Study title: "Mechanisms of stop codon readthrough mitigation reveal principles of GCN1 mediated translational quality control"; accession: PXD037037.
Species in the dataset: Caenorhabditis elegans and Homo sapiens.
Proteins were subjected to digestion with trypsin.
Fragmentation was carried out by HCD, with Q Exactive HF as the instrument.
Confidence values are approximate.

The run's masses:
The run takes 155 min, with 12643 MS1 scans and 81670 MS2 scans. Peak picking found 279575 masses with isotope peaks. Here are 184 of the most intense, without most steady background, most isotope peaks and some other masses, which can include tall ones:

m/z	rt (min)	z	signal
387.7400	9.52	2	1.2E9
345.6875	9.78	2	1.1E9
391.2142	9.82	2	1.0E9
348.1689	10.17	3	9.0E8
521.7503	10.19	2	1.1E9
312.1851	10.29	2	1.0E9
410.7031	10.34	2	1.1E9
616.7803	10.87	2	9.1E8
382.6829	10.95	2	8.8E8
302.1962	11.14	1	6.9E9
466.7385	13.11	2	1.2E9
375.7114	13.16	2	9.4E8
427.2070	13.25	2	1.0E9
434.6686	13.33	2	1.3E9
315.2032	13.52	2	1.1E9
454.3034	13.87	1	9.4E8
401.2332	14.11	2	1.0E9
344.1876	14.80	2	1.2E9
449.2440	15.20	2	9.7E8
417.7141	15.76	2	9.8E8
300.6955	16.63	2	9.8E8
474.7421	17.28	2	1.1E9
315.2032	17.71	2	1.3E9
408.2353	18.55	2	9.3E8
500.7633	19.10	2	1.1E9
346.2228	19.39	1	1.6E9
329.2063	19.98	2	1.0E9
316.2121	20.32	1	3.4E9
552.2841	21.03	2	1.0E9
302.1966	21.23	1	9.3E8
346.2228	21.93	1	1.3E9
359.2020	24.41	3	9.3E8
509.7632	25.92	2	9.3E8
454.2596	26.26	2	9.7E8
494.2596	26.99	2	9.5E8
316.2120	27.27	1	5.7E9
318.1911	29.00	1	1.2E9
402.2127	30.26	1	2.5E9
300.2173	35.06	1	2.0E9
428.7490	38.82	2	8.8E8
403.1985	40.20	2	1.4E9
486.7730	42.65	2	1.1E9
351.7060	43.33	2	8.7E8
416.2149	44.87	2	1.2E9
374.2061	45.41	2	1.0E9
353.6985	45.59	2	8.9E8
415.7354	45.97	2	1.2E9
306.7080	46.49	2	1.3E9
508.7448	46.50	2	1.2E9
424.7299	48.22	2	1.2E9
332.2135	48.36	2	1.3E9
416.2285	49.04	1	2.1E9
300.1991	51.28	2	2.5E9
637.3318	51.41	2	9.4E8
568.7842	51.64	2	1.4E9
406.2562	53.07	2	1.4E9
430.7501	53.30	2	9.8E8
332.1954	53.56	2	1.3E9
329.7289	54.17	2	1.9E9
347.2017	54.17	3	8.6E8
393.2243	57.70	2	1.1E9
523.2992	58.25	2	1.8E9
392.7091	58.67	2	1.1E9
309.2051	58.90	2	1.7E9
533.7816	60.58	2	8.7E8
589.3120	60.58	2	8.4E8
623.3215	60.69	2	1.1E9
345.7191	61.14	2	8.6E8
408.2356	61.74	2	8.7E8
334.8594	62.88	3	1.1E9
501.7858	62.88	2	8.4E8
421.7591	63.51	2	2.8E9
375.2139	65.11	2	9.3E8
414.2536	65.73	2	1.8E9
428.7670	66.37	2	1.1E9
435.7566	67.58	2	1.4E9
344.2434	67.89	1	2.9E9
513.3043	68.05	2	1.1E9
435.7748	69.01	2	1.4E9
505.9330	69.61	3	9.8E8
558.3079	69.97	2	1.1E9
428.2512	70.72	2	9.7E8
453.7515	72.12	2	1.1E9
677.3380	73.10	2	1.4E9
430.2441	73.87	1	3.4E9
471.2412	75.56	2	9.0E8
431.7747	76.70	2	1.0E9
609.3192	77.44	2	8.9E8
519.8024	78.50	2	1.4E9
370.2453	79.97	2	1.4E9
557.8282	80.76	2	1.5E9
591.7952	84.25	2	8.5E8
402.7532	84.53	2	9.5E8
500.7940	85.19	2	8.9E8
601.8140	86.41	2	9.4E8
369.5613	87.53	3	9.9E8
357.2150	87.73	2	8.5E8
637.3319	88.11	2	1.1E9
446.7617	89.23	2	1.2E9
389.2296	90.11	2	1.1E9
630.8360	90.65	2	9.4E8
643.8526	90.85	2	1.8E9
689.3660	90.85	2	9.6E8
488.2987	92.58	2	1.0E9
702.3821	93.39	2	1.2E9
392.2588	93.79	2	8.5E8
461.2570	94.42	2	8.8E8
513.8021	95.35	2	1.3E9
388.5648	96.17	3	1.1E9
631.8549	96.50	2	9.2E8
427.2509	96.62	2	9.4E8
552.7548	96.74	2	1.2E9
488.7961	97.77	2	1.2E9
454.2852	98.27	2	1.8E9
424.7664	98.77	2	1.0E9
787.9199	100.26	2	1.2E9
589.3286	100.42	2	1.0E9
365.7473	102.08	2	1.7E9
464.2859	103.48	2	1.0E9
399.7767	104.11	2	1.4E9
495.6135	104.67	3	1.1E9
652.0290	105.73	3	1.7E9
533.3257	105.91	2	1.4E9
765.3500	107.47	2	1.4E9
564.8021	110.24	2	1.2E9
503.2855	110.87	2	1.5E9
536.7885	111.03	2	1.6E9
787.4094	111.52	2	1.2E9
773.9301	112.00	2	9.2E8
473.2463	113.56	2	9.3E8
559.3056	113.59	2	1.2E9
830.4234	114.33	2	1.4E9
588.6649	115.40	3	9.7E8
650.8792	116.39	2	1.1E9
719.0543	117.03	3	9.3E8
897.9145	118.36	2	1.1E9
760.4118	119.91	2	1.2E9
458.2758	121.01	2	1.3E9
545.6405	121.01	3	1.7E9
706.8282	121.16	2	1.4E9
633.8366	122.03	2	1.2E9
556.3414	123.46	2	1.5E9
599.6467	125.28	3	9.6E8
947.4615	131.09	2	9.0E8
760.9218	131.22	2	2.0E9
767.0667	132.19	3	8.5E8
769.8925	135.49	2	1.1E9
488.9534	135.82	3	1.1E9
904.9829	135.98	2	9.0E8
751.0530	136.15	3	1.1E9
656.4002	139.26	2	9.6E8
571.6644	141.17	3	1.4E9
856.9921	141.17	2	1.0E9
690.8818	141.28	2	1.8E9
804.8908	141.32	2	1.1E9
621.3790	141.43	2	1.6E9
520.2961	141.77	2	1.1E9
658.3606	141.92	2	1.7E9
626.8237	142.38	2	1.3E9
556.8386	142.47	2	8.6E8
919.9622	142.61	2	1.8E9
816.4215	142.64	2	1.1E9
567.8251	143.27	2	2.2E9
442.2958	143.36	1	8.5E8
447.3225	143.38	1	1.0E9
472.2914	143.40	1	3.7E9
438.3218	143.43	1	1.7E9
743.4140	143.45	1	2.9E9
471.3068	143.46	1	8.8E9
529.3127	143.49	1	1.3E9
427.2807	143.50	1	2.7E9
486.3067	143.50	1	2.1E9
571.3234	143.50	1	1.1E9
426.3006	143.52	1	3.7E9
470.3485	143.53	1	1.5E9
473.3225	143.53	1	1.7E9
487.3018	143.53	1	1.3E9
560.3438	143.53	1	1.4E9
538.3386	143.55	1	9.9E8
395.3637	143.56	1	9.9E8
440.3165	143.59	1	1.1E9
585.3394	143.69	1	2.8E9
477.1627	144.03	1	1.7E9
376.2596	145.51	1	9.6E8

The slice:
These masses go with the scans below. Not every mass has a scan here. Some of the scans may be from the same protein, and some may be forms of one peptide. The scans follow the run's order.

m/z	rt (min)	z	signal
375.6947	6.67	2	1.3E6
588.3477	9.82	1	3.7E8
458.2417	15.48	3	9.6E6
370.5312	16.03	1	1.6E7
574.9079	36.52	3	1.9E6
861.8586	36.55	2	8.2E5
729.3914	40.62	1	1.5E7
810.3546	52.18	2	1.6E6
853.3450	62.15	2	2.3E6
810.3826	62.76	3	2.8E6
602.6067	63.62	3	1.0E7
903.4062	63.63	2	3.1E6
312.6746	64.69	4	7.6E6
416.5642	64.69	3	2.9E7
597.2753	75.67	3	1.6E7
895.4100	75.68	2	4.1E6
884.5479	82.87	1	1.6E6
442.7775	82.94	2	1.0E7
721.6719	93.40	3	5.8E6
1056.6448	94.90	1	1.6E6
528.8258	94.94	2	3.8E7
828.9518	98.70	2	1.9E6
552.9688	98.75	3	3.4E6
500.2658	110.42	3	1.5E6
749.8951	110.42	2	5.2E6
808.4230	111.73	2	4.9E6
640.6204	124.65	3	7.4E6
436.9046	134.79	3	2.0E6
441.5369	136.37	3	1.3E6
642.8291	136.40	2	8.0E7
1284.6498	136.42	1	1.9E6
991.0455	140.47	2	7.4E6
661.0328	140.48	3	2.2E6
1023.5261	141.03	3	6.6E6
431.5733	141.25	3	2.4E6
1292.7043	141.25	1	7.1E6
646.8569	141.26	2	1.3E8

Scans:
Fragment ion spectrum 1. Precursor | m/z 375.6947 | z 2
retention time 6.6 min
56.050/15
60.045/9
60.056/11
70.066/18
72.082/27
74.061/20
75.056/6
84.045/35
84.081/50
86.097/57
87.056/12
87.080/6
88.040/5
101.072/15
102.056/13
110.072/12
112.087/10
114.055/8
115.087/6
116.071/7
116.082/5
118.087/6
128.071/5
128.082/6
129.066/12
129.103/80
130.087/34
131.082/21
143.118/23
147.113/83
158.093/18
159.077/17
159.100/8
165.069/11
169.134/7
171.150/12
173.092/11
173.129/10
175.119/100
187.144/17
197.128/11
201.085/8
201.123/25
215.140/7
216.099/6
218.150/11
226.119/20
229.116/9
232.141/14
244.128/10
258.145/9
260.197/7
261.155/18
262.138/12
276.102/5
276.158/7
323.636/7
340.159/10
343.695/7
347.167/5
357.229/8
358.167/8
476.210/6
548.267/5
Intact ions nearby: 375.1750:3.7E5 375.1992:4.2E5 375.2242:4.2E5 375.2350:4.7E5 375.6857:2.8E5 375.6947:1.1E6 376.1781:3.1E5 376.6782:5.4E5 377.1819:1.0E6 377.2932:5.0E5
Ion assignments: none
First choice: not identified

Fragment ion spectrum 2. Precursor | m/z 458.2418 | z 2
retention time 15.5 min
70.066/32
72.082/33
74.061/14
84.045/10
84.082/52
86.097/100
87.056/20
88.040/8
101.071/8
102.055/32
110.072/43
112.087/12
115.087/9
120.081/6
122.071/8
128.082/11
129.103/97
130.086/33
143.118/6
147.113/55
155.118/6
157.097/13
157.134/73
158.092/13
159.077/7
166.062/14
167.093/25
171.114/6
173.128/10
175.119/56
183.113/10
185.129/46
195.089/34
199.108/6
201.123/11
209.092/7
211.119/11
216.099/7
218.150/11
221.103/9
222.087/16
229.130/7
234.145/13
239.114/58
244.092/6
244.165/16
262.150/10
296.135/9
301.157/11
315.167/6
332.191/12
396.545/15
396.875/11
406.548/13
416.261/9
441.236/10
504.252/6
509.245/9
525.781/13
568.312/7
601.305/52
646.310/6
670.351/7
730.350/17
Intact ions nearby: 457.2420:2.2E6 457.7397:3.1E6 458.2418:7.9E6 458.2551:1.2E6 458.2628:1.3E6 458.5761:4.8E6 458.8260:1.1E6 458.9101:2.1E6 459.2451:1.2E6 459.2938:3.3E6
Ion assignments:
175.119 → y1+
262.150 → y2+
504.252 → y4+
601.305 → y5+
301.157 → y5++
730.350 → y6+
185.129 → b2+
158.092 → y1-NH3+
157.134 → a2+
70.066 → imm. P
84.045 → imm. E-H2O
86.097 → imm. L/I
87.056 → imm. N
101.071 → imm. Q
102.055 → imm. E
112.087 → imm. R-NH3
First choice: AIEPNQSR selected as M+1
Probability correct: 98%
Also possible: none close
Source protein: Transcription initiation factor IIF subunit alpha (gtf-2f1, Q17558)

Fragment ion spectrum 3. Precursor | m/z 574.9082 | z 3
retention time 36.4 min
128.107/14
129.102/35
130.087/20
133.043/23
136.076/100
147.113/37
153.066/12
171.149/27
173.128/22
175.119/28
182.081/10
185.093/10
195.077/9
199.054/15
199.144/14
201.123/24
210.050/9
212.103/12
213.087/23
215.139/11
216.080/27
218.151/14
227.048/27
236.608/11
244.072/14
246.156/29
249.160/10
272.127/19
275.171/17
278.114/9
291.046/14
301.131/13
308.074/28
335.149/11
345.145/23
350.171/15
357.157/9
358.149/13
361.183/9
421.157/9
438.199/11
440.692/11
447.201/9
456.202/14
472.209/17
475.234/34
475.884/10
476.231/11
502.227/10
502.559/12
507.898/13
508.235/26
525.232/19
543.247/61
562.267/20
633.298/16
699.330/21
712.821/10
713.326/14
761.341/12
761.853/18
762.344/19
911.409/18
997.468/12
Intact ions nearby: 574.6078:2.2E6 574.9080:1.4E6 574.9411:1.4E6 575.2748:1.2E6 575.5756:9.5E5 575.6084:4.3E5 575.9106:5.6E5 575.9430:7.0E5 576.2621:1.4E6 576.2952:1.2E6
Ion assignments:
147.113 → y1+
218.151 → y2+
475.234 → y4+
562.267 → y5+
699.330 → y6+
350.171 → y6++
911.409 → y8+
456.202 → y8++
308.074 → b2+
421.157 → b3+
129.102 → y1-H2O+
130.087 → y1-NH3+
201.123 → y2-NH3+
447.201 → y8-H2O++
357.157 → b3-CH4SO+
133.043 → a1+
136.076 → imm. Y
First choice: C[Carbamidomethyl]M[Oxidation]LYNNPDHSPC[Carbamidomethyl]AK
Probability correct: 99%
Also possible: none close
Source protein: NADH dehydrogenase [ubiquinone] 1 beta subcomplex subunit 10 (ndub-10, Q93831)

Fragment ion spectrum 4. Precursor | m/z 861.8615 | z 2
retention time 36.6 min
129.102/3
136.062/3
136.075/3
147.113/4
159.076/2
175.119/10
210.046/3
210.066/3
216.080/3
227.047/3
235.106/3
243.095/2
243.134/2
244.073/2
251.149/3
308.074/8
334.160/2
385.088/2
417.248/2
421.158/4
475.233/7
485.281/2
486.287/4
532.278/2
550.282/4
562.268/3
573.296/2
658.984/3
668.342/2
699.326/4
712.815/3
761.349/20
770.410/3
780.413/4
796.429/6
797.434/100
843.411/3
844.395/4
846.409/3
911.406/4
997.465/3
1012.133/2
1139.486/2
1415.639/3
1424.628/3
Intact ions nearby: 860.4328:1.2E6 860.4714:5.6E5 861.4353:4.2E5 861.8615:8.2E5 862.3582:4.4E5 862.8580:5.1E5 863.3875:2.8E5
Same neutral mass as scan 3, in a different charge state and at about the same time. Shared peaks include that scan's b2+, b3+, y1+, y4+, y5+, y6+ and y8+.
Ion assignments:
147.113 → y1+
475.233 → y4+
562.268 → y5+
699.326 → y6+
911.406 → y8+
1139.486 → y10+
1415.639 → y12+
308.074 → b2+
421.158 → b3+
129.102 → y1-H2O+
244.073 → b2-CH4SO+
136.075 → imm. Y
First choice: C[Carbamidomethyl]M[Oxidation]LYNNPDHSPC[Carbamidomethyl]AK
Probability correct: 99%
Also possible: none close
Source protein: NADH dehydrogenase [ubiquinone] 1 beta subcomplex subunit 10 (ndub-10, Q93831)

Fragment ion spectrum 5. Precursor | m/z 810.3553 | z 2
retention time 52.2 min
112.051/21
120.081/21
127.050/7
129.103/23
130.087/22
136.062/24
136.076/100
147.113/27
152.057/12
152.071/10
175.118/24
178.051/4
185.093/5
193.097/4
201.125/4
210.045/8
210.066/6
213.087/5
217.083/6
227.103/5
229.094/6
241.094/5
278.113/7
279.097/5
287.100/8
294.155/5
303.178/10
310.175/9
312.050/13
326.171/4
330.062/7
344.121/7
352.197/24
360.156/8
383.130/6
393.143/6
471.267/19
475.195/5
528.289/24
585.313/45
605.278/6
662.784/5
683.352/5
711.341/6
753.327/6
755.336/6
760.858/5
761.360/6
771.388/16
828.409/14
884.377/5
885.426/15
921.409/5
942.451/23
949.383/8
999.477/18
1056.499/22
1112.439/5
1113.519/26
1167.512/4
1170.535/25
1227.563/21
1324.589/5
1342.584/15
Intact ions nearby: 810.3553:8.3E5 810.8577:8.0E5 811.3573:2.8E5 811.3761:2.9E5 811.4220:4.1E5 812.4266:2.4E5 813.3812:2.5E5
Ion assignments:
175.118 → y1+
303.178 → y2+
471.267 → y4+
528.289 → y5+
585.313 → y6+
771.388 → y7+
828.409 → y8+
885.426 → y9+
942.451 → y10+
999.477 → y11+
1056.499 → y12+
1113.519 → y13+
1170.535 → y14+
1227.563 → y15+
1342.584 → y16+
753.327 → y17++
278.113 → b3+
393.143 → b4+
229.094 → int GGGG
279.097 → int YN[Deamidated]
287.100 → int N[Deamidated]GGG
136.076 → imm. Y
First choice: GGYN[Deamidated]GGGGGGGGWGGPAQR
Probability correct: 98%
Also possible: none close
Source protein: Heterogeneous nuclear ribonucleoprotein A1 (hrpa-1, Q22037)

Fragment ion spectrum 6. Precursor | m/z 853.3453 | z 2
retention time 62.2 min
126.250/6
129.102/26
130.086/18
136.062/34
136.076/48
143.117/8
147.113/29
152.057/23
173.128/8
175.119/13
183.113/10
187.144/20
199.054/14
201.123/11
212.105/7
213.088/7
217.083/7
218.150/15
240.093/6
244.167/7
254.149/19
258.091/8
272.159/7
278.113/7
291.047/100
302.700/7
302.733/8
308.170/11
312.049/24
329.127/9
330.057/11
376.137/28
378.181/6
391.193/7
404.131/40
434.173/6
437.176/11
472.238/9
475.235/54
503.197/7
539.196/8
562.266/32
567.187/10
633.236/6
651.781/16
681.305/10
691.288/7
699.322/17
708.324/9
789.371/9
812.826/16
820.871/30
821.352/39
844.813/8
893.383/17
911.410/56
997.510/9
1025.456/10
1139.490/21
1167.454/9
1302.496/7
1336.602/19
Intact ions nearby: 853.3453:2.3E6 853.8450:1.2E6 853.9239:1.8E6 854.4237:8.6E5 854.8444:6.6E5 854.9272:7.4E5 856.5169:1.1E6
Compared with scan 3, the neutral mass is about 17.03 Da lighter. Shared peaks include that scan's y1+, y2+, y4+, y5+, y6+ and y8+. Moved by the same mass: that scan's b2+ to 291.047, b3+ to 404.131.
Ion assignments:
147.113 → y1+
218.150 → y2+
378.181 → y3+
475.235 → y4+
562.266 → y5+
699.322 → y6+
911.410 → y8+
1025.456 → y9+
1139.490 → y10+
651.781 → y11++
708.324 → y12++
291.047 → b2+
404.131 → b3+
129.102 → y1-H2O+
130.086 → y1-NH3+
201.123 → y2-NH3+
503.197 → b4-CH4SO+
1167.454 → b10-CH4SO+
376.137 → a3+
212.105 → int NP
213.088 → int PD
258.091 → int PC[Carbamidomethyl]
278.113 → int YN
329.127 → int PC[Carbamidomethyl]A
437.176 → int PDHS
136.076 → imm. Y
First choice: C[Pyro-carbamidomethyl]M[Oxidation]LYNNPDHSPC[Carbamidomethyl]AK
Probability correct: 90%
Also possible: none close
Source protein: NADH dehydrogenase [ubiquinone] 1 beta subcomplex subunit 10 (ndub-10, Q93831)

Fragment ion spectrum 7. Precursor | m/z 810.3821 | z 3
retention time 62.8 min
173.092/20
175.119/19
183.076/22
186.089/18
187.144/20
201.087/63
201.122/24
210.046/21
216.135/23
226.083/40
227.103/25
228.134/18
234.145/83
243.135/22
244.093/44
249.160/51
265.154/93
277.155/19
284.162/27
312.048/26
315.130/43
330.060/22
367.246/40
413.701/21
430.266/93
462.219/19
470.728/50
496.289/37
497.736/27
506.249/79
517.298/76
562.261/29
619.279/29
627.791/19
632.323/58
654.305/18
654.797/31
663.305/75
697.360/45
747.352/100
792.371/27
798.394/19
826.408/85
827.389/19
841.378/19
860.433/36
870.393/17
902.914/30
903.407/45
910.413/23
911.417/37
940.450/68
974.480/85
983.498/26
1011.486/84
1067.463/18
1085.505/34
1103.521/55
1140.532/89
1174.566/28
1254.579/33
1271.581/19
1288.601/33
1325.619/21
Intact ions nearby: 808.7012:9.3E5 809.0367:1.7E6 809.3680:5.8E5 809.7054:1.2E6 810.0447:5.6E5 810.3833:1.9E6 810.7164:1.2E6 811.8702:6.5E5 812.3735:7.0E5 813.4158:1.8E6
Ion assignments:
234.145 → y2+
430.266 → y4+
517.298 → y5+
632.323 → y6+
747.352 → y7+
860.433 → y8+
974.480 → y9+
1103.521 → y10+
1174.566 → y11+
1288.601 → y12+
367.246 → b3+
496.289 → b4+
697.360 → b6+
826.408 → b7+
413.701 → b7++
940.450 → b8+
470.728 → b8++
1011.486 → b9+
506.249 → b9++
1140.532 → b10+
1254.579 → b11+
627.791 → b11++
1325.619 → b12+
663.305 → b12++
216.135 → y2-H2O+
1085.505 → y10-H2O+
1271.581 → y12-NH3+
175.119 → b3-H2O++
462.219 → b8-NH3++
497.736 → b9-NH3++
562.261 → b10-NH3++
619.279 → b11-NH3++
654.305 → b12-H2O++
654.797 → b12-NH3++
983.498 → a9+
173.092 → int AE-CO
183.076 → int AE-H2O
186.089 → int NA
201.087 → int AE
226.083 → int NE-H2O
228.134 → int NL
243.135 → int LE
244.093 → int NE
284.162 → int SPV
315.130 → int ENA
First choice: RPLESNENAENAENLDDSPVSK selected as M+1
Probability correct: 99%
Also possible: none close
Source protein: DZF domain-containing protein (zfr-1, E9RKC7)

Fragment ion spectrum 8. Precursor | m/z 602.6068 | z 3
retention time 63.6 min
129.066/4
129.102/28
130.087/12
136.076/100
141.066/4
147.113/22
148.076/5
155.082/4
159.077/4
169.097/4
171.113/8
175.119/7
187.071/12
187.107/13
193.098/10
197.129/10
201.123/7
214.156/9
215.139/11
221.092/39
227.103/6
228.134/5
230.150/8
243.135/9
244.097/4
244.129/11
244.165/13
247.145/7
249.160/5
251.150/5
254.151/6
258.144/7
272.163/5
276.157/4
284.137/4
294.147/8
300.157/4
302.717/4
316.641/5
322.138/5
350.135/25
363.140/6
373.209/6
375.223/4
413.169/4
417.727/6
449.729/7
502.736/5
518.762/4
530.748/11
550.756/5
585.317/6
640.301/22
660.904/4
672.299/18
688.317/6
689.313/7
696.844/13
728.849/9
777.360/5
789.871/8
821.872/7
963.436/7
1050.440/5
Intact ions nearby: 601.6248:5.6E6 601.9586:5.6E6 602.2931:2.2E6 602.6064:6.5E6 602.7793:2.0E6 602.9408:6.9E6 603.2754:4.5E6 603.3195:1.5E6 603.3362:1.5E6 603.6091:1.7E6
Ion assignments:
147.113 → y1+
294.147 → y2+
322.138 → y5++
449.729 → y7++
550.756 → y9++
672.299 → y12++
821.872 → y15++
221.092 → b2+
350.135 → b3+
129.102 → y1-H2O+
130.087 → y1-NH3+
230.150 → y2-CH4SO+
417.727 → y7-CH4SO++
640.301 → y12-CH4SO++
789.871 → y15-CH4SO++
193.098 → a2+
159.077 → int GE-CO
171.113 → int LG
187.071 → int GE
215.139 → int EL-CO
228.134 → int LGG
243.135 → int EL
300.157 → int GEL
136.076 → imm. Y
First choice: YGELGGESDVRDAYM[Oxidation]K
Probability correct: 99%
Also possible: none close
Source protein: NADH dehydrogenase [ubiquinone] 1 beta subcomplex subunit 10 (ndub-10, Q93831)

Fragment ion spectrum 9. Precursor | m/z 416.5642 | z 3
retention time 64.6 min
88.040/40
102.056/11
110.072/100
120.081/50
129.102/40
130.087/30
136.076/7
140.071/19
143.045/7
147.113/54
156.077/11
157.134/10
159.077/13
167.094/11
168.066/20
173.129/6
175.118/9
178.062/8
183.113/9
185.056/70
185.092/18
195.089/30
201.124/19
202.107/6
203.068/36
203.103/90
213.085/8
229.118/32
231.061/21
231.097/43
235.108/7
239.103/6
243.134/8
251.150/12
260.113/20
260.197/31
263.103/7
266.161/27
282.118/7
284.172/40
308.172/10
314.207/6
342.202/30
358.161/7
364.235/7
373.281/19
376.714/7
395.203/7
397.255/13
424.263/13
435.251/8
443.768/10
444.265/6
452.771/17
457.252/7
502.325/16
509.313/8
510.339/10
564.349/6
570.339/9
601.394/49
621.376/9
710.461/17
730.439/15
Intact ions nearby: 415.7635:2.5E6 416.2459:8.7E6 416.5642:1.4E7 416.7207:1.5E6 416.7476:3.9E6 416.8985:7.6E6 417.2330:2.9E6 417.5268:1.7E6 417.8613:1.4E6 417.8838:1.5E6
Ion assignments:
147.113 → y1+
284.172 → y2+
397.255 → y3+
510.339 → y4+
710.461 → y6+
424.263 → y7++
452.771 → y8++
509.313 → y9++
231.061 → b2+
129.102 → y1-H2O+
130.087 → y1-NH3+
266.161 → y2-H2O+
443.768 → y8-H2O++
88.040 → a1+
203.068 → a2+
282.118 → int GHS
308.172 → int LGH
314.207 → int SIL
364.235 → int LIH
395.203 → int LGHS
110.072 → imm. H
First choice: DDLGHSILIHK
Probability correct: 99%
Also possible: none close
Source protein: Transmembrane protein 70 homolog, mitochondrial (CELE_F32D8.5, Q9U3H0)

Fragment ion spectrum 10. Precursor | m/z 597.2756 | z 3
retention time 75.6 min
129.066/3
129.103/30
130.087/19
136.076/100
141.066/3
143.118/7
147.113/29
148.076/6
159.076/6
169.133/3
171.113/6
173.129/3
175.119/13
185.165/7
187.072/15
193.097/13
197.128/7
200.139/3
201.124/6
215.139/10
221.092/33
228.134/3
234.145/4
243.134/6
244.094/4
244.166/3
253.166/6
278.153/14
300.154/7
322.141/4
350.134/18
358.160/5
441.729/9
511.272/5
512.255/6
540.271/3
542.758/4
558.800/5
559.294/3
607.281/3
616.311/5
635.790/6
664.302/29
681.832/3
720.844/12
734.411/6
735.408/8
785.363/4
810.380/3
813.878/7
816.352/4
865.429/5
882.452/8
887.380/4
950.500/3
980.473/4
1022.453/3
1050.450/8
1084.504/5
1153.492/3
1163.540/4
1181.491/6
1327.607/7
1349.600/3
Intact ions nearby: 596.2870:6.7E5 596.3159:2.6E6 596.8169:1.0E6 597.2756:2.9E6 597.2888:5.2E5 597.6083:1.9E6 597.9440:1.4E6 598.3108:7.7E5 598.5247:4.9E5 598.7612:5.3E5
Compared with scan 8, this peptide measures about 15.99 Da lighter. The peaks in common include that scan's b2+, b3+ and y1+. Shifted by that mass, divided by the ion's charge: scan 8's y2+ to 278.153, y7++ to 441.729, y9++ to 542.758, y12++ to 664.302, y15++ to 813.878.
Ion assignments:
147.113 → y1+
278.153 → y2+
512.255 → y4+
882.452 → y7+
441.729 → y7++
1084.504 → y9+
542.758 → y9++
607.281 → y10++
635.790 → y11++
1327.607 → y12+
664.302 → y12++
720.844 → y13++
785.363 → y14++
813.878 → y15++
221.092 → b2+
350.134 → b3+
1163.540 → b11+
1349.600 → b13+
129.103 → y1-H2O+
130.087 → y1-NH3+
865.429 → y7-NH3+
193.097 → a2+
322.141 → a3+
143.118 → int LG-CO
159.076 → int GE-CO
171.113 → int LG
187.072 → int GE
215.139 → int EL-CO
228.134 → int LGG
243.134 → int EL
244.094 → int GGE
300.154 → int GEL
136.076 → imm. Y
First choice: YGELGGESDVRDAYMK
Probability correct: 99%
Also possible: none close
Source protein: NADH dehydrogenase [ubiquinone] 1 beta subcomplex subunit 10 (ndub-10, Q93831)

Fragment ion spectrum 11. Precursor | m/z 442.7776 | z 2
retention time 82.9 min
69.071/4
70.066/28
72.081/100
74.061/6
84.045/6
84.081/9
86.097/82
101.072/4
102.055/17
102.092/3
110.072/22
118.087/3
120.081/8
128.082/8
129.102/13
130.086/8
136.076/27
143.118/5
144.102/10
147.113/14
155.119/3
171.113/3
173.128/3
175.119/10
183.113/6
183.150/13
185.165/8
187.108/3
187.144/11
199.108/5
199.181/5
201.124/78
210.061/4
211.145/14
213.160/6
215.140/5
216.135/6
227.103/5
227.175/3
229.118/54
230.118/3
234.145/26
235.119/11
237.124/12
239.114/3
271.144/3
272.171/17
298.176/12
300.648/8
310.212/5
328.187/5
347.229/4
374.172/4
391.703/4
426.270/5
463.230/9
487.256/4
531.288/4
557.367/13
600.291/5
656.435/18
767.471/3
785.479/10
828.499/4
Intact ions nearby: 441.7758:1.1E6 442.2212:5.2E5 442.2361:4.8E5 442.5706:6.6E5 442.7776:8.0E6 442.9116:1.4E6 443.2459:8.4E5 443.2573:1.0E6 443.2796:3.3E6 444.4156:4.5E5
Ion assignments:
147.113 → y1+
234.145 → y2+
347.229 → y3+
557.367 → y5+
656.435 → y6+
785.479 → y7+
229.118 → b2+
328.187 → b3+
129.102 → y1-H2O+
130.086 → y1-NH3+
216.135 → y2-H2O+
426.270 → y4-H2O+
767.471 → y7-H2O+
201.124 → a2+
183.150 → int LP-CO
185.165 → int VL-CO
211.145 → int LP
213.160 → int VL
298.176 → int PLS
310.212 → int VLP
70.066 → imm. P
72.081 → imm. V
84.045 → imm. E-H2O
84.081 → imm. K-NH3
86.097 → imm. L/I
102.055 → imm. E
First choice: VEVLPLSK
Probability correct: 98%
Also possible: none close
Source protein: Transmembrane protein 70 homolog, mitochondrial (CELE_F32D8.5, Q9U3H0)

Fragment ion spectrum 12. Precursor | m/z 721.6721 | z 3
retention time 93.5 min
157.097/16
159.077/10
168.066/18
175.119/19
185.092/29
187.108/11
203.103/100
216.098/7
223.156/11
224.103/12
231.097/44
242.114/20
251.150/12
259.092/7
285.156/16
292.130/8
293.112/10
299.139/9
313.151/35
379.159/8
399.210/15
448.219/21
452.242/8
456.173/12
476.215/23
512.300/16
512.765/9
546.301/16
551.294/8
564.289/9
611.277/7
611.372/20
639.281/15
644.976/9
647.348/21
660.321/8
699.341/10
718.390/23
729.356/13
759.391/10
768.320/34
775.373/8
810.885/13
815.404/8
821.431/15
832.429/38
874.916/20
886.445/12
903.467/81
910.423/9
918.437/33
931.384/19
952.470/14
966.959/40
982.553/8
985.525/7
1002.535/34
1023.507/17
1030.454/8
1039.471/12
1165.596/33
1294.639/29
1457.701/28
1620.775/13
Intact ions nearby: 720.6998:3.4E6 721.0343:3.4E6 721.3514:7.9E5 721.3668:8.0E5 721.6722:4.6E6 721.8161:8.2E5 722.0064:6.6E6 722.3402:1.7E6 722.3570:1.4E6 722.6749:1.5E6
Ion assignments:
546.301 → y5+
647.348 → y6+
718.390 → y7+
832.429 → y8+
903.467 → y9+
1002.535 → y10+
1165.596 → y11+
1294.639 → y12+
1457.701 → y13+
729.356 → y13++
1620.775 → y14+
810.885 → y14++
874.916 → y16++
918.437 → y17++
966.959 → y18++
644.976 → y18+++
231.097 → b2+
815.404 → y8-NH3+
886.445 → y9-NH3+
203.103 → a2+
157.097 → int PS-CO
159.077 → int TG
185.092 → int PS
216.098 → int SGA
224.103 → int PSG-H2O
242.114 → int PSG
285.156 → int VAN
292.130 → int GAY
293.112 → int YE
313.151 → int PSGA
379.159 → int SGAY
448.219 → int YVAN
476.215 → int PSGAY
639.281 → int PSGAYY
First choice: TEPSGAYYEYVANATGRGEK
Probability correct: 99%
Also possible: none close
Source protein: Proteasome subunit alpha type-7 (pas-4, Q95005)

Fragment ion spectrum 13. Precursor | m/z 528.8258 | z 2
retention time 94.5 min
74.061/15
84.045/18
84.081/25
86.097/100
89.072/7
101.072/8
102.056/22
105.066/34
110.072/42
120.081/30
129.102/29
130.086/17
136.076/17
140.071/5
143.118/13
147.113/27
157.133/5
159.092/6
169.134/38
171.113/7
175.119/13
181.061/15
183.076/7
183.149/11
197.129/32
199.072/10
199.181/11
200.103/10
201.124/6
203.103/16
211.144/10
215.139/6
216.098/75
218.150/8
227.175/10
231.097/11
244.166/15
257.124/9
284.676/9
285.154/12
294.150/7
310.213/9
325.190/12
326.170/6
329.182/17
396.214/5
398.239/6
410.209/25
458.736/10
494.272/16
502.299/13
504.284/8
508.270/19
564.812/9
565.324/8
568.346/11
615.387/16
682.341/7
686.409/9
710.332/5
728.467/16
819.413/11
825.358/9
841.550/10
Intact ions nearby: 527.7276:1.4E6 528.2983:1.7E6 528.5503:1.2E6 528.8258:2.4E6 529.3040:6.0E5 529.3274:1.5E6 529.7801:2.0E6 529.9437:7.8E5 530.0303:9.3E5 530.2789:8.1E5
Ion assignments:
147.113 → y1+
218.150 → y2+
502.299 → y5+
615.387 → y6+
728.467 → y7+
841.550 → y8+
216.098 → b2+
329.182 → b3+
129.102 → y1-H2O+
130.086 → y1-NH3+
201.124 → y2-NH3+
199.072 → b2-NH3+
285.154 → int LGN
398.239 → int ILGN
84.045 → imm. Q-NH3
84.081 → imm. K-NH3
86.097 → imm. L/I
101.072 → imm. Q
First choice: SQIILGNLAK
Probability correct: 99%
Also possible: none close
Source protein: Dolichyl-diphosphooligosaccharide--protein glycosyltransferase subunit 1 (ribo-1, Q9GZH4)

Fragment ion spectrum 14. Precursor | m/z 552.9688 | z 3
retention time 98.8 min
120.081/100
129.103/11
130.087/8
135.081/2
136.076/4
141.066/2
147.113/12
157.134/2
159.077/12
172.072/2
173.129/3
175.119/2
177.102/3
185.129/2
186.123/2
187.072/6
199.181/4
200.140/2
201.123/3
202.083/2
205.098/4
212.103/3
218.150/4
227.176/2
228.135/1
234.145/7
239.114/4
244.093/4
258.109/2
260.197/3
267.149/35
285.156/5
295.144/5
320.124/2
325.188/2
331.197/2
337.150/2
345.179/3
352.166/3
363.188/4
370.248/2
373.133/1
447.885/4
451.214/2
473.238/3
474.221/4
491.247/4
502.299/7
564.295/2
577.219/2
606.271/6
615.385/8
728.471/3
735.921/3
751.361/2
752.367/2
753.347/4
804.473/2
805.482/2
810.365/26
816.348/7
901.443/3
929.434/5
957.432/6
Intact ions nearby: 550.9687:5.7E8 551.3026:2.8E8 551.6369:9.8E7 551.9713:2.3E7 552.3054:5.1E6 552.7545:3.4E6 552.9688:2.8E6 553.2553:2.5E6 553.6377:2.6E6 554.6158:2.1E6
Compared with scan 13, the neutral mass is about 600.25 Da heavier. Shared peaks include that scan's y1+, y2+, y5+, y6+ and y7+. Moved by the same mass: that scan's b2+ to 816.348 (b7+ here), b3+ to 929.434 (b8+ here).
Ion assignments:
147.113 → y1+
218.150 → y2+
502.299 → y5+
615.385 → y6+
728.471 → y7+
735.921 → y13++
187.072 → b2+
816.348 → b7+
929.434 → b8+
129.103 → y1-H2O+
130.087 → y1-NH3+
200.140 → y2-H2O+
201.123 → y2-NH3+
159.077 → a2+
901.443 → a8+
First choice: DAEERSQIILGNLAK
Probability correct: 99%
Also possible: none close
Source protein: Dolichyl-diphosphooligosaccharide--protein glycosyltransferase subunit 1 (ribo-1, Q9GZH4)
Likely co-fragmented peptide: FFGFDQESK/2 at m/z 552.75, with y2+ 234.145, b2+ 295.144, b3+ 352.166, y3+ 363.188, y4+ 491.247, y5+ 606.271, y6+ 753.347, y7+ 810.365, y8+ 957.432

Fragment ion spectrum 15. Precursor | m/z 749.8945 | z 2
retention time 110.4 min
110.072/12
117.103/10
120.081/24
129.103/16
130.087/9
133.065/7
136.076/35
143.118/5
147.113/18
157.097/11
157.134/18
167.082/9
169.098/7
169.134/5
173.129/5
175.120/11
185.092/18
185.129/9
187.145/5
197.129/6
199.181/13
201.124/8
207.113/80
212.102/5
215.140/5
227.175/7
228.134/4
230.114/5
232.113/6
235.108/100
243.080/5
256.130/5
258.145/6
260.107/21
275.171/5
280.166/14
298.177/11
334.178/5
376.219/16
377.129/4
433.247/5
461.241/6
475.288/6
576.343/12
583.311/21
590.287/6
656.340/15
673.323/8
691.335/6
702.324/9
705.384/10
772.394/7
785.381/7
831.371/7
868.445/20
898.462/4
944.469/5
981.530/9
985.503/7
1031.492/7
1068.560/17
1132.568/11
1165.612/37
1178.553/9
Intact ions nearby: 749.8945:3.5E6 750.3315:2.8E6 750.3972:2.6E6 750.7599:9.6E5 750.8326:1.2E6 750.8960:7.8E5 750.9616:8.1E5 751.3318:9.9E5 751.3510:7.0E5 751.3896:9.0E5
Ion assignments:
147.113 → y1+
275.171 → y2+
376.219 → y3+
475.288 → y4+
576.343 → y5+
705.384 → y6+
868.445 → y7+
981.530 → y8+
1068.560 → y9+
1165.612 → y10+
583.311 → y10++
235.108 → b2+
334.178 → b3+
129.103 → y1-H2O+
130.087 → y1-NH3+
258.145 → y2-NH3+
207.113 → a2+
157.097 → int PS-CO
167.082 → int PS-H2O
169.134 → int VP-CO
173.129 → int SL-CO
185.092 → int PS
197.129 → int VP
201.124 → int SL
212.102 → int TQ-H2O
230.114 → int TQ
280.166 → int PSL-H2O
298.177 → int PSL
461.241 → int PSLY
590.287 → int PSLYE
691.335 → int PSLYET
136.076 → imm. Y
First choice: AYVPSLYETVTQK
Probability correct: 99%
Also possible: none close
Source protein: Dolichyl-diphosphooligosaccharide--protein glycosyltransferase subunit 1 (ribo-1, Q9GZH4)

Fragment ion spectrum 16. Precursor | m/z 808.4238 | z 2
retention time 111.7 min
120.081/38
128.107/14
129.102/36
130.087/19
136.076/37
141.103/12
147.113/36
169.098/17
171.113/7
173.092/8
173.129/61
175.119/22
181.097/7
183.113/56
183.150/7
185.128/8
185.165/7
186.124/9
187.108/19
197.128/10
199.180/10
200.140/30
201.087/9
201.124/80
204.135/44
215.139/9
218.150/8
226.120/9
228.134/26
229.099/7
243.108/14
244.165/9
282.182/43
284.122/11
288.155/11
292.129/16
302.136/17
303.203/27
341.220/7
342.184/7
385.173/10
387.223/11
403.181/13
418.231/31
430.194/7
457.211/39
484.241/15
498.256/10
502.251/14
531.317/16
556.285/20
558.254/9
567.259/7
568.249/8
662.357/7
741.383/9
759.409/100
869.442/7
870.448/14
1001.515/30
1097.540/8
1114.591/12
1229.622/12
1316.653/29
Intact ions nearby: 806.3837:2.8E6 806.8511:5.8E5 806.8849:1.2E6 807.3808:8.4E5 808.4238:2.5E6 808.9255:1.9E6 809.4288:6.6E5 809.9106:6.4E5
Ion assignments:
147.113 → y1+
204.135 → y2+
303.203 → y3+
418.231 → y4+
531.317 → y5+
662.357 → y6+
759.409 → y7+
1001.515 → y9+
1114.591 → y10+
1229.622 → y11+
1316.653 → y12+
201.124 → b2+
387.223 → b4+
502.251 → b5+
129.102 → y1-H2O+
130.087 → y1-NH3+
186.124 → y2-H2O+
187.108 → y2-NH3+
870.448 → y8-NH3+
183.113 → b2-H2O+
282.182 → b3-H2O+
484.241 → b5-H2O+
173.129 → a2+
200.140 → int IN-CO
226.120 → int QP
228.134 → int IN
229.099 → int PM
243.108 → int NQ
284.122 → int VSD-H2O
288.155 → int TVS
302.136 → int VSD
342.184 → int PML
403.181 → int TVSD
430.194 → int SDIN
457.211 → int PMLD
556.285 → int PMLDV
First choice: VTVSDINQPMLDVGK
Probability correct: 99%
Also possible: none close
Source protein: 2-methoxy-6-polyprenyl-1,4-benzoquinol methylase, mitochondrial (coq-5, P34666)

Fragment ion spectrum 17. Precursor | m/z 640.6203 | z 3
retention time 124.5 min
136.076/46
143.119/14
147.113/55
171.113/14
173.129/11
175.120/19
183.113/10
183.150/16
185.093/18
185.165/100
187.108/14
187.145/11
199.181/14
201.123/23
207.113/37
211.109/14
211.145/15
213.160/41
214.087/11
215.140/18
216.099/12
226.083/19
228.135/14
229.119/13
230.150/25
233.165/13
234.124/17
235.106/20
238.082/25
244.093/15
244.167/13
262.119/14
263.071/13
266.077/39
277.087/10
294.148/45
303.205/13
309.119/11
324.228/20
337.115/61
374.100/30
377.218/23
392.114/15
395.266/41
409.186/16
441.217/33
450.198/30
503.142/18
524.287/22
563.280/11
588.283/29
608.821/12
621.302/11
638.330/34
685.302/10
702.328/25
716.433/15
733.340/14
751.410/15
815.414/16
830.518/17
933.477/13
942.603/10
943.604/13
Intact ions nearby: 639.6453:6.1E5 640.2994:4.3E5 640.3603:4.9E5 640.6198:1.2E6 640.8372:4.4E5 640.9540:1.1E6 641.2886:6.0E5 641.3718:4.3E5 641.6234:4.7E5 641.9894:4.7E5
Ion assignments:
147.113 → y1+
294.148 → y2+
441.217 → y3+
588.283 → y4+
702.328 → y5+
815.414 → y6+
213.160 → b2+
230.150 → y2-CH4SO+
377.218 → y3-CH4SO+
524.287 → y4-CH4SO+
638.330 → y5-CH4SO+
685.302 → y5-NH3+
751.410 → y6-CH4SO+
185.165 → a2+
374.100 → int EDM[Oxidation]-H2O
392.114 → int EDM[Oxidation]
409.186 → int NFF
First choice: VIEDM[Oxidation]EENELNFFM[Oxidation]K
Probability correct: 99%
Also possible: none close
Source protein: NADH dehydrogenase [ubiquinone] 1 beta subcomplex subunit 10 (ndub-10, Q93831)

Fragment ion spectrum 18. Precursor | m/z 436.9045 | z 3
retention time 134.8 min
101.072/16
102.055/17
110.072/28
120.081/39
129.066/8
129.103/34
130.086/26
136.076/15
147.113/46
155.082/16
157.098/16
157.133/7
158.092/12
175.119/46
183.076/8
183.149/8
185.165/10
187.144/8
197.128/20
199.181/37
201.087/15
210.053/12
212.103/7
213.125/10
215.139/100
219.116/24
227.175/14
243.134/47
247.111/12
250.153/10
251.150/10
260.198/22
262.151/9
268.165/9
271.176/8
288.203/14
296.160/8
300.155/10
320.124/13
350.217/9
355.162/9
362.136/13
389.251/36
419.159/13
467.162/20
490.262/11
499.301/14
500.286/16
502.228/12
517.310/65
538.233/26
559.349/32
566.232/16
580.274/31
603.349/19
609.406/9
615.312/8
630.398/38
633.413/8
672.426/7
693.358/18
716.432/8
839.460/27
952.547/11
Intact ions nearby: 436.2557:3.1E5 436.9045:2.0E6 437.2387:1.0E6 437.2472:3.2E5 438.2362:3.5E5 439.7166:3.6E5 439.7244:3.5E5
Ion assignments:
175.119 → y1+
288.203 → y2+
389.251 → y3+
517.310 → y4+
630.398 → y5+
247.111 → b2+
362.136 → b3+
419.159 → b4+
566.232 → b5+
158.092 → y1-NH3+
271.176 → y2-NH3+
499.301 → y4-H2O+
500.286 → y4-NH3+
250.153 → y4-H2O++
355.162 → b4-CH4SO+
502.228 → b5-CH4SO+
615.312 → b6-CH4SO+
219.116 → a2+
538.233 → a5+
320.124 → int DGF
101.072 → imm. Q
120.081 → imm. F
First choice: M[Oxidation]VDGFILQTLR
Probability correct: 99%
Also possible: none close
Source protein: NADH dehydrogenase [ubiquinone] 1 beta subcomplex subunit 10 (ndub-10, Q93831)

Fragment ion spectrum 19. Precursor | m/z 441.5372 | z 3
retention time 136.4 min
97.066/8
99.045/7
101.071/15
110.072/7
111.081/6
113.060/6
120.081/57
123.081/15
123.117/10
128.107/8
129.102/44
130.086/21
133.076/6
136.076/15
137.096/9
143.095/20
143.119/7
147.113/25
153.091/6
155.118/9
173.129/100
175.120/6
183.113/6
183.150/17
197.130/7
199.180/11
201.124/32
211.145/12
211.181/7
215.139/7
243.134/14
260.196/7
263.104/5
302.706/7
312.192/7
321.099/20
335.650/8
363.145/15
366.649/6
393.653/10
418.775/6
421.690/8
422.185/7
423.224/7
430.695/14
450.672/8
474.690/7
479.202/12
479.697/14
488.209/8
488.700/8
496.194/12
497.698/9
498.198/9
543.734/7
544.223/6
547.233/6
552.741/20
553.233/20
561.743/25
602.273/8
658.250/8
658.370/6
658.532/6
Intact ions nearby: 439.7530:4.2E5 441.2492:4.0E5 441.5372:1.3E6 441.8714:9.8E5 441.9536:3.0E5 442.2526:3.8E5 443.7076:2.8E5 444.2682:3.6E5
Ion assignments:
147.113 → y1+
260.196 → y2+
430.695 → y7++
488.209 → y8++
561.743 → y9++
201.124 → b2+
129.102 → y1-H2O+
130.086 → y1-NH3+
421.690 → y7-H2O++
422.185 → y7-NH3++
479.202 → y8-H2O++
479.697 → y8-NH3++
552.741 → y9-H2O++
553.233 → y9-NH3++
602.273 → y10-H2O++
183.113 → b2-H2O+
173.129 → a2+
263.104 → int FD
120.081 → imm. F
136.076 → imm. Y
First choice: TVFDAVDNYLK plus a calcium ion in place of two protons (+37.947 Da), site not determined
Probability correct: 90%
Also possible: none close
Source protein: Dolichyl-diphosphooligosaccharide--protein glycosyltransferase subunit 1 (ribo-1, Q9GZH4)

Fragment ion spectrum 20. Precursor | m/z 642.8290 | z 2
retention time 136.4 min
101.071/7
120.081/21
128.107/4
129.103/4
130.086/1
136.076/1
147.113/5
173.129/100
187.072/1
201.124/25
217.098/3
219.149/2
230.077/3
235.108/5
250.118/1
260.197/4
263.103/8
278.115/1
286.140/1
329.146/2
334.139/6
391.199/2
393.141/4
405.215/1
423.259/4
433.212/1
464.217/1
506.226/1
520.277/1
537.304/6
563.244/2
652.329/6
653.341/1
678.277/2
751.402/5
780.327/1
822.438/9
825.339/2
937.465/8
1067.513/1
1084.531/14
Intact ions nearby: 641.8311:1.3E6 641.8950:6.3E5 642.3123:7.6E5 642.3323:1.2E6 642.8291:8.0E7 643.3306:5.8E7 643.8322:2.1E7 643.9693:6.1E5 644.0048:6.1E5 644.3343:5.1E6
Compared with scan 19, the neutral mass is about 37.95 Da lighter. Shared peaks include scan 19's b2+, y1+ and y2+.
Ion assignments:
147.113 → y1+
260.197 → y2+
423.259 → y3+
537.304 → y4+
652.329 → y5+
751.402 → y6+
822.438 → y7+
937.465 → y8+
1084.531 → y9+
201.124 → b2+
129.103 → y1-H2O+
130.086 → y1-NH3+
520.277 → y4-NH3+
1067.513 → y9-NH3+
173.129 → a2+
187.072 → int DA
230.077 → int DN
235.108 → int FD-CO
250.118 → int NY-CO
263.103 → int FD
278.115 → int NY
286.140 → int DAV
329.146 → int VDN
334.139 → int FDA
391.199 → int NYL
393.141 → int DNY
433.212 → int VFDA
506.226 → int DNYL
120.081 → imm. F
136.076 → imm. Y
First choice: TVFDAVDNYLK
Probability correct: 99%
Also possible: none close
Source protein: Dolichyl-diphosphooligosaccharide--protein glycosyltransferase subunit 1 (ribo-1, Q9GZH4)

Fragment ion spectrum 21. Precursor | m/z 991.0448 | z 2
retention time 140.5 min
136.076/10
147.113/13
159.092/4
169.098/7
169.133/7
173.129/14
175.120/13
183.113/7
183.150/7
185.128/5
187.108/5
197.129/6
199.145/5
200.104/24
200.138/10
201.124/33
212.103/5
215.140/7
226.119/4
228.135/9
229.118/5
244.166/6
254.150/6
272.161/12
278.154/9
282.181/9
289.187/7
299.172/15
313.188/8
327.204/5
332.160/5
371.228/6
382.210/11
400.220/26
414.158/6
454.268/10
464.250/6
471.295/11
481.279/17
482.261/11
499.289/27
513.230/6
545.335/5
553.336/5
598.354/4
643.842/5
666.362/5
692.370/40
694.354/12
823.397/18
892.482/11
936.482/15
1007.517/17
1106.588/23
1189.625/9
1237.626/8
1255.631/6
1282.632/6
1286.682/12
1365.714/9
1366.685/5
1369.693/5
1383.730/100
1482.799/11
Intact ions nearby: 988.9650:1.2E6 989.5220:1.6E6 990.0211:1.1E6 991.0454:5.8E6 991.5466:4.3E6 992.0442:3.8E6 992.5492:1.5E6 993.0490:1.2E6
Ion assignments:
147.113 → y1+
278.154 → y2+
1189.625 → y11+
1286.682 → y12+
643.842 → y12++
1383.730 → y13+
692.370 → y13++
1482.799 → y14+
201.124 → b2+
272.161 → b3+
400.220 → b4+
499.289 → b5+
598.354 → b6+
1365.714 → y13-H2O+
183.113 → b2-H2O+
254.150 → b3-H2O+
382.210 → b4-H2O+
481.279 → b5-H2O+
482.261 → b5-NH3+
173.129 → a2+
244.166 → a3+
471.295 → a5+
169.133 → int VP-CO
185.128 → int LA
197.129 → int VP
199.145 → int VV
200.104 → int AQ
200.138 → int QV-CO
228.135 → int QV
299.172 → int AQV
313.188 → int LAQ
327.204 → int QVV
First choice: SLAQVVPPGSQNIEIAVMK
Probability correct: 99%
Also possible: none close
Source protein: Proteasome subunit alpha type-7 (pas-4, Q95005)

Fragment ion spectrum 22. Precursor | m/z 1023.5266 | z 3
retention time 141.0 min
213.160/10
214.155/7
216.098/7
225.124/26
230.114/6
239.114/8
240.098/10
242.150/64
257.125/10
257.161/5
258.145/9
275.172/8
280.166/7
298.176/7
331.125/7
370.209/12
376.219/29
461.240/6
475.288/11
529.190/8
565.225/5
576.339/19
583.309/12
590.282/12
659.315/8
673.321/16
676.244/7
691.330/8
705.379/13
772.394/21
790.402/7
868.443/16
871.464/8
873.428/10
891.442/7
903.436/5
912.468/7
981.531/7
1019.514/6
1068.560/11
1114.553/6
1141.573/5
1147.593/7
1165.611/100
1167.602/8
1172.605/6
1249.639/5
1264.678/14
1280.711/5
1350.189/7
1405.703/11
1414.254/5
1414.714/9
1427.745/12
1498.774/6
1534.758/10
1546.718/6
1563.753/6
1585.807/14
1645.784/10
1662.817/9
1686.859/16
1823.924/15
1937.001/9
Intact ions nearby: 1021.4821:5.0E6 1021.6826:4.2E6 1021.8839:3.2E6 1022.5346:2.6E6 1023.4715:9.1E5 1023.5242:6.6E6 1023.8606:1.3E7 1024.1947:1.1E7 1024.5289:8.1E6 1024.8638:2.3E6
Compared with scan 15, the neutral mass is about 1569.78 Da heavier. Recurring here: scan 15's y4+, y5+, y6+, y7+, y8+, y9+, y10+ and y10++.
Ion assignments:
275.172 → y2+
376.219 → y3+
475.288 → y4+
576.339 → y5+
705.379 → y6+
868.443 → y7+
981.531 → y8+
1068.560 → y9+
1165.611 → y10+
583.309 → y10++
1264.678 → y11+
1427.745 → y12+
1498.774 → y13+
1585.807 → y14+
1686.859 → y15+
1823.924 → y16+
912.468 → y16++
1937.001 → y17+
1350.189 → y24++
242.150 → b2+
370.209 → b3+
257.161 → y2-H2O+
258.145 → y2-NH3+
1147.593 → y10-H2O+
1405.703 → y25-NH3++
225.124 → b2-NH3+
1114.553 → b10-H2O+
214.155 → a2+
213.160 → int VL
216.098 → int QS
230.114 → int TQ
239.114 → int HT
257.125 → int QQ
280.166 → int PSL-H2O
298.176 → int PSL
331.125 → int QSD
461.240 → int PSLY
590.282 → int PSLYE
691.330 → int PSLYET
First choice: IQQSDSQFVVLHTSAYVPSLYETVTQK
Probability correct: 99%
Also possible: none close
Source protein: Dolichyl-diphosphooligosaccharide--protein glycosyltransferase subunit 1 (ribo-1, Q9GZH4)

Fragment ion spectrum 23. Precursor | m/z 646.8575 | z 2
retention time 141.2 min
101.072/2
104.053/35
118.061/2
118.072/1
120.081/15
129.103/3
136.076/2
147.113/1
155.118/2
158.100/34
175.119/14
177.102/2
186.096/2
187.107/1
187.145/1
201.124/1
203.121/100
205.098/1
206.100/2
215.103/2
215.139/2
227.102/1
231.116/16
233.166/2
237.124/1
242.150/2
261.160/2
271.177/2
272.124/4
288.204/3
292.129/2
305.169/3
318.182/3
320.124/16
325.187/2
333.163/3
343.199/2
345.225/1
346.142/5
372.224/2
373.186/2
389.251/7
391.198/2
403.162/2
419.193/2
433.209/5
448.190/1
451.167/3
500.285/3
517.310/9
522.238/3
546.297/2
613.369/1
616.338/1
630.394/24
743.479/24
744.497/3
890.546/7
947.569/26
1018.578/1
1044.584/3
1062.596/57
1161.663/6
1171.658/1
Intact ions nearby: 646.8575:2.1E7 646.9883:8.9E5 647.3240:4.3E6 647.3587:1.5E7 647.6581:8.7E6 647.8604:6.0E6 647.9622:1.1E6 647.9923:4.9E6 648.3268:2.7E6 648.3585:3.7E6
Relative to scan 18, this peptide measures about 15.99 Da lighter. Shared peaks include that scan's y1+, y2+, y3+, y4+ and y5+. Shifted by that mass: that scan's b2+ to 231.116, b3+ to 346.142, b4+ to 403.162.
Ion assignments:
175.119 → y1+
288.204 → y2+
389.251 → y3+
517.310 → y4+
630.394 → y5+
743.479 → y6+
890.546 → y7+
947.569 → y8+
1062.596 → y9+
1161.663 → y10+
231.116 → b2+
346.142 → b3+
403.162 → b4+
271.177 → y2-NH3+
372.224 → y3-NH3+
500.285 → y4-NH3+
613.369 → y5-NH3+
1044.584 → y9-H2O+
203.121 → a2+
177.102 → int GF-CO
187.107 → int VD-CO
187.145 → int TL-CO
205.098 → int GF
215.103 → int VD
215.139 → int TL
233.166 → int FI-CO
242.150 → int LQ
261.160 → int FI
272.124 → int VDG
318.182 → int GFI
320.124 → int DGF
325.187 → int LQT-H2O
343.199 → int LQT
419.193 → int VDGF
433.209 → int DGFI
101.072 → imm. Q
104.053 → imm. M
120.081 → imm. F
First choice: MVDGFILQTLR
Probability correct: 99%
Also possible: none close
Source protein: NADH dehydrogenase [ubiquinone] 1 beta subcomplex subunit 10 (ndub-10, Q93831)

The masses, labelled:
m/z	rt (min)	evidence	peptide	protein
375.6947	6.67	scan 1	unknown	-
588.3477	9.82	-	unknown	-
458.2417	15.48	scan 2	AIEPNQSR selected as M+1	gtf-2f1
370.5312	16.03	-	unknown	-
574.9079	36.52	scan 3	C[Carbamidomethyl]M[Oxidation]LYNNPDHSPC[Carbamidomethyl]AK	ndub-10
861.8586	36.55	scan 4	C[Carbamidomethyl]M[Oxidation]LYNNPDHSPC[Carbamidomethyl]AK	ndub-10
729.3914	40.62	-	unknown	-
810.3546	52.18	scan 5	GGYN[Deamidated]GGGGGGGGWGGPAQR	hrpa-1
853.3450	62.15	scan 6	C[Pyro-carbamidomethyl]M[Oxidation]LYNNPDHSPC[Carbamidomethyl]AK	ndub-10
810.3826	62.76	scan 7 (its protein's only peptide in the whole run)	RPLESNENAENAENLDDSPVSK selected as M+1	zfr-1 (rests on one peptide)
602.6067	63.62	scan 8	YGELGGESDVRDAYM[Oxidation]K	ndub-10
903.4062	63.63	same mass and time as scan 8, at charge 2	YGELGGESDVRDAYM[Oxidation]K	ndub-10
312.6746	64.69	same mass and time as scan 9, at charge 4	DDLGHSILIHK	Transmembrane protein 70 homolog, mitochondrial (Q9U3H0)
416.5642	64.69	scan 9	DDLGHSILIHK	Transmembrane protein 70 homolog, mitochondrial (Q9U3H0)
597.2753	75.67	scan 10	YGELGGESDVRDAYMK	ndub-10
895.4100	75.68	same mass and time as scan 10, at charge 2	YGELGGESDVRDAYMK	ndub-10
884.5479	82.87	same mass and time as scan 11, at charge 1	VEVLPLSK	Transmembrane protein 70 homolog, mitochondrial (Q9U3H0)
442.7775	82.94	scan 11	VEVLPLSK	Transmembrane protein 70 homolog, mitochondrial (Q9U3H0)
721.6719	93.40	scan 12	TEPSGAYYEYVANATGRGEK	pas-4
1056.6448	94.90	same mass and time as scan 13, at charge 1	SQIILGNLAK	ribo-1
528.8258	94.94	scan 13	SQIILGNLAK	ribo-1
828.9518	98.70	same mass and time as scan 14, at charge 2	DAEERSQIILGNLAK	ribo-1
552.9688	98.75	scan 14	DAEERSQIILGNLAK	ribo-1
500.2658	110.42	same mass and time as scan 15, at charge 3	AYVPSLYETVTQK	ribo-1
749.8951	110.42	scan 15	AYVPSLYETVTQK	ribo-1
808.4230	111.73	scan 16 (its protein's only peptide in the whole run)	VTVSDINQPMLDVGK	coq-5 (rests on one peptide)
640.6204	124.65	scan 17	VIEDM[Oxidation]EENELNFFM[Oxidation]K	ndub-10
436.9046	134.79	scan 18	M[Oxidation]VDGFILQTLR	ndub-10
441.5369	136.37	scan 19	TVFDAVDNYLK, carrying a calcium ion in place of two protons (+37.947 Da) at an undetermined site	ribo-1
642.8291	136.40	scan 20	TVFDAVDNYLK	ribo-1
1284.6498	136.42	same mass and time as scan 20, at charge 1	TVFDAVDNYLK	ribo-1
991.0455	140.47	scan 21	SLAQVVPPGSQNIEIAVMK	pas-4
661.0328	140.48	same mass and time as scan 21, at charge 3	SLAQVVPPGSQNIEIAVMK	pas-4
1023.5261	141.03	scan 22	IQQSDSQFVVLHTSAYVPSLYETVTQK	ribo-1
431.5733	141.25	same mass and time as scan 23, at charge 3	MVDGFILQTLR	ndub-10
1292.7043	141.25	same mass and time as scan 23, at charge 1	MVDGFILQTLR	ndub-10
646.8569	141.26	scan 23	MVDGFILQTLR	ndub-10

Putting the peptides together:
- Scans 3, 4, 6, 8, 10, 17, 18 and 23: 4 peptides of NADH dehydrogenase [ubiquinone] 1 beta subcomplex subunit 10 (ndub-10, Q93831). These scans cover residues 101-111 and 117-161 of its 260 residues.
- Scans 9 and 11: 2 peptides of Transmembrane protein 70 homolog, mitochondrial (CELE_F32D8.5, Q9U3H0). These scans cover residues 35-42 and 46-56 of its 227 residues.
- Scans 12 and 21: 2 peptides of Proteasome subunit alpha type-7 (pas-4, Q95005). These scans cover residues 148-167 and 195-213 of its 253 residues.
- Scans 13, 14, 15, 19, 20 and 22: 5 peptides of Dolichyl-diphosphooligosaccharide--protein glycosyltransferase subunit 1 (ribo-1, Q9GZH4). These scans cover residues 127-153, 453-467 and 541-551 of its 586 residues.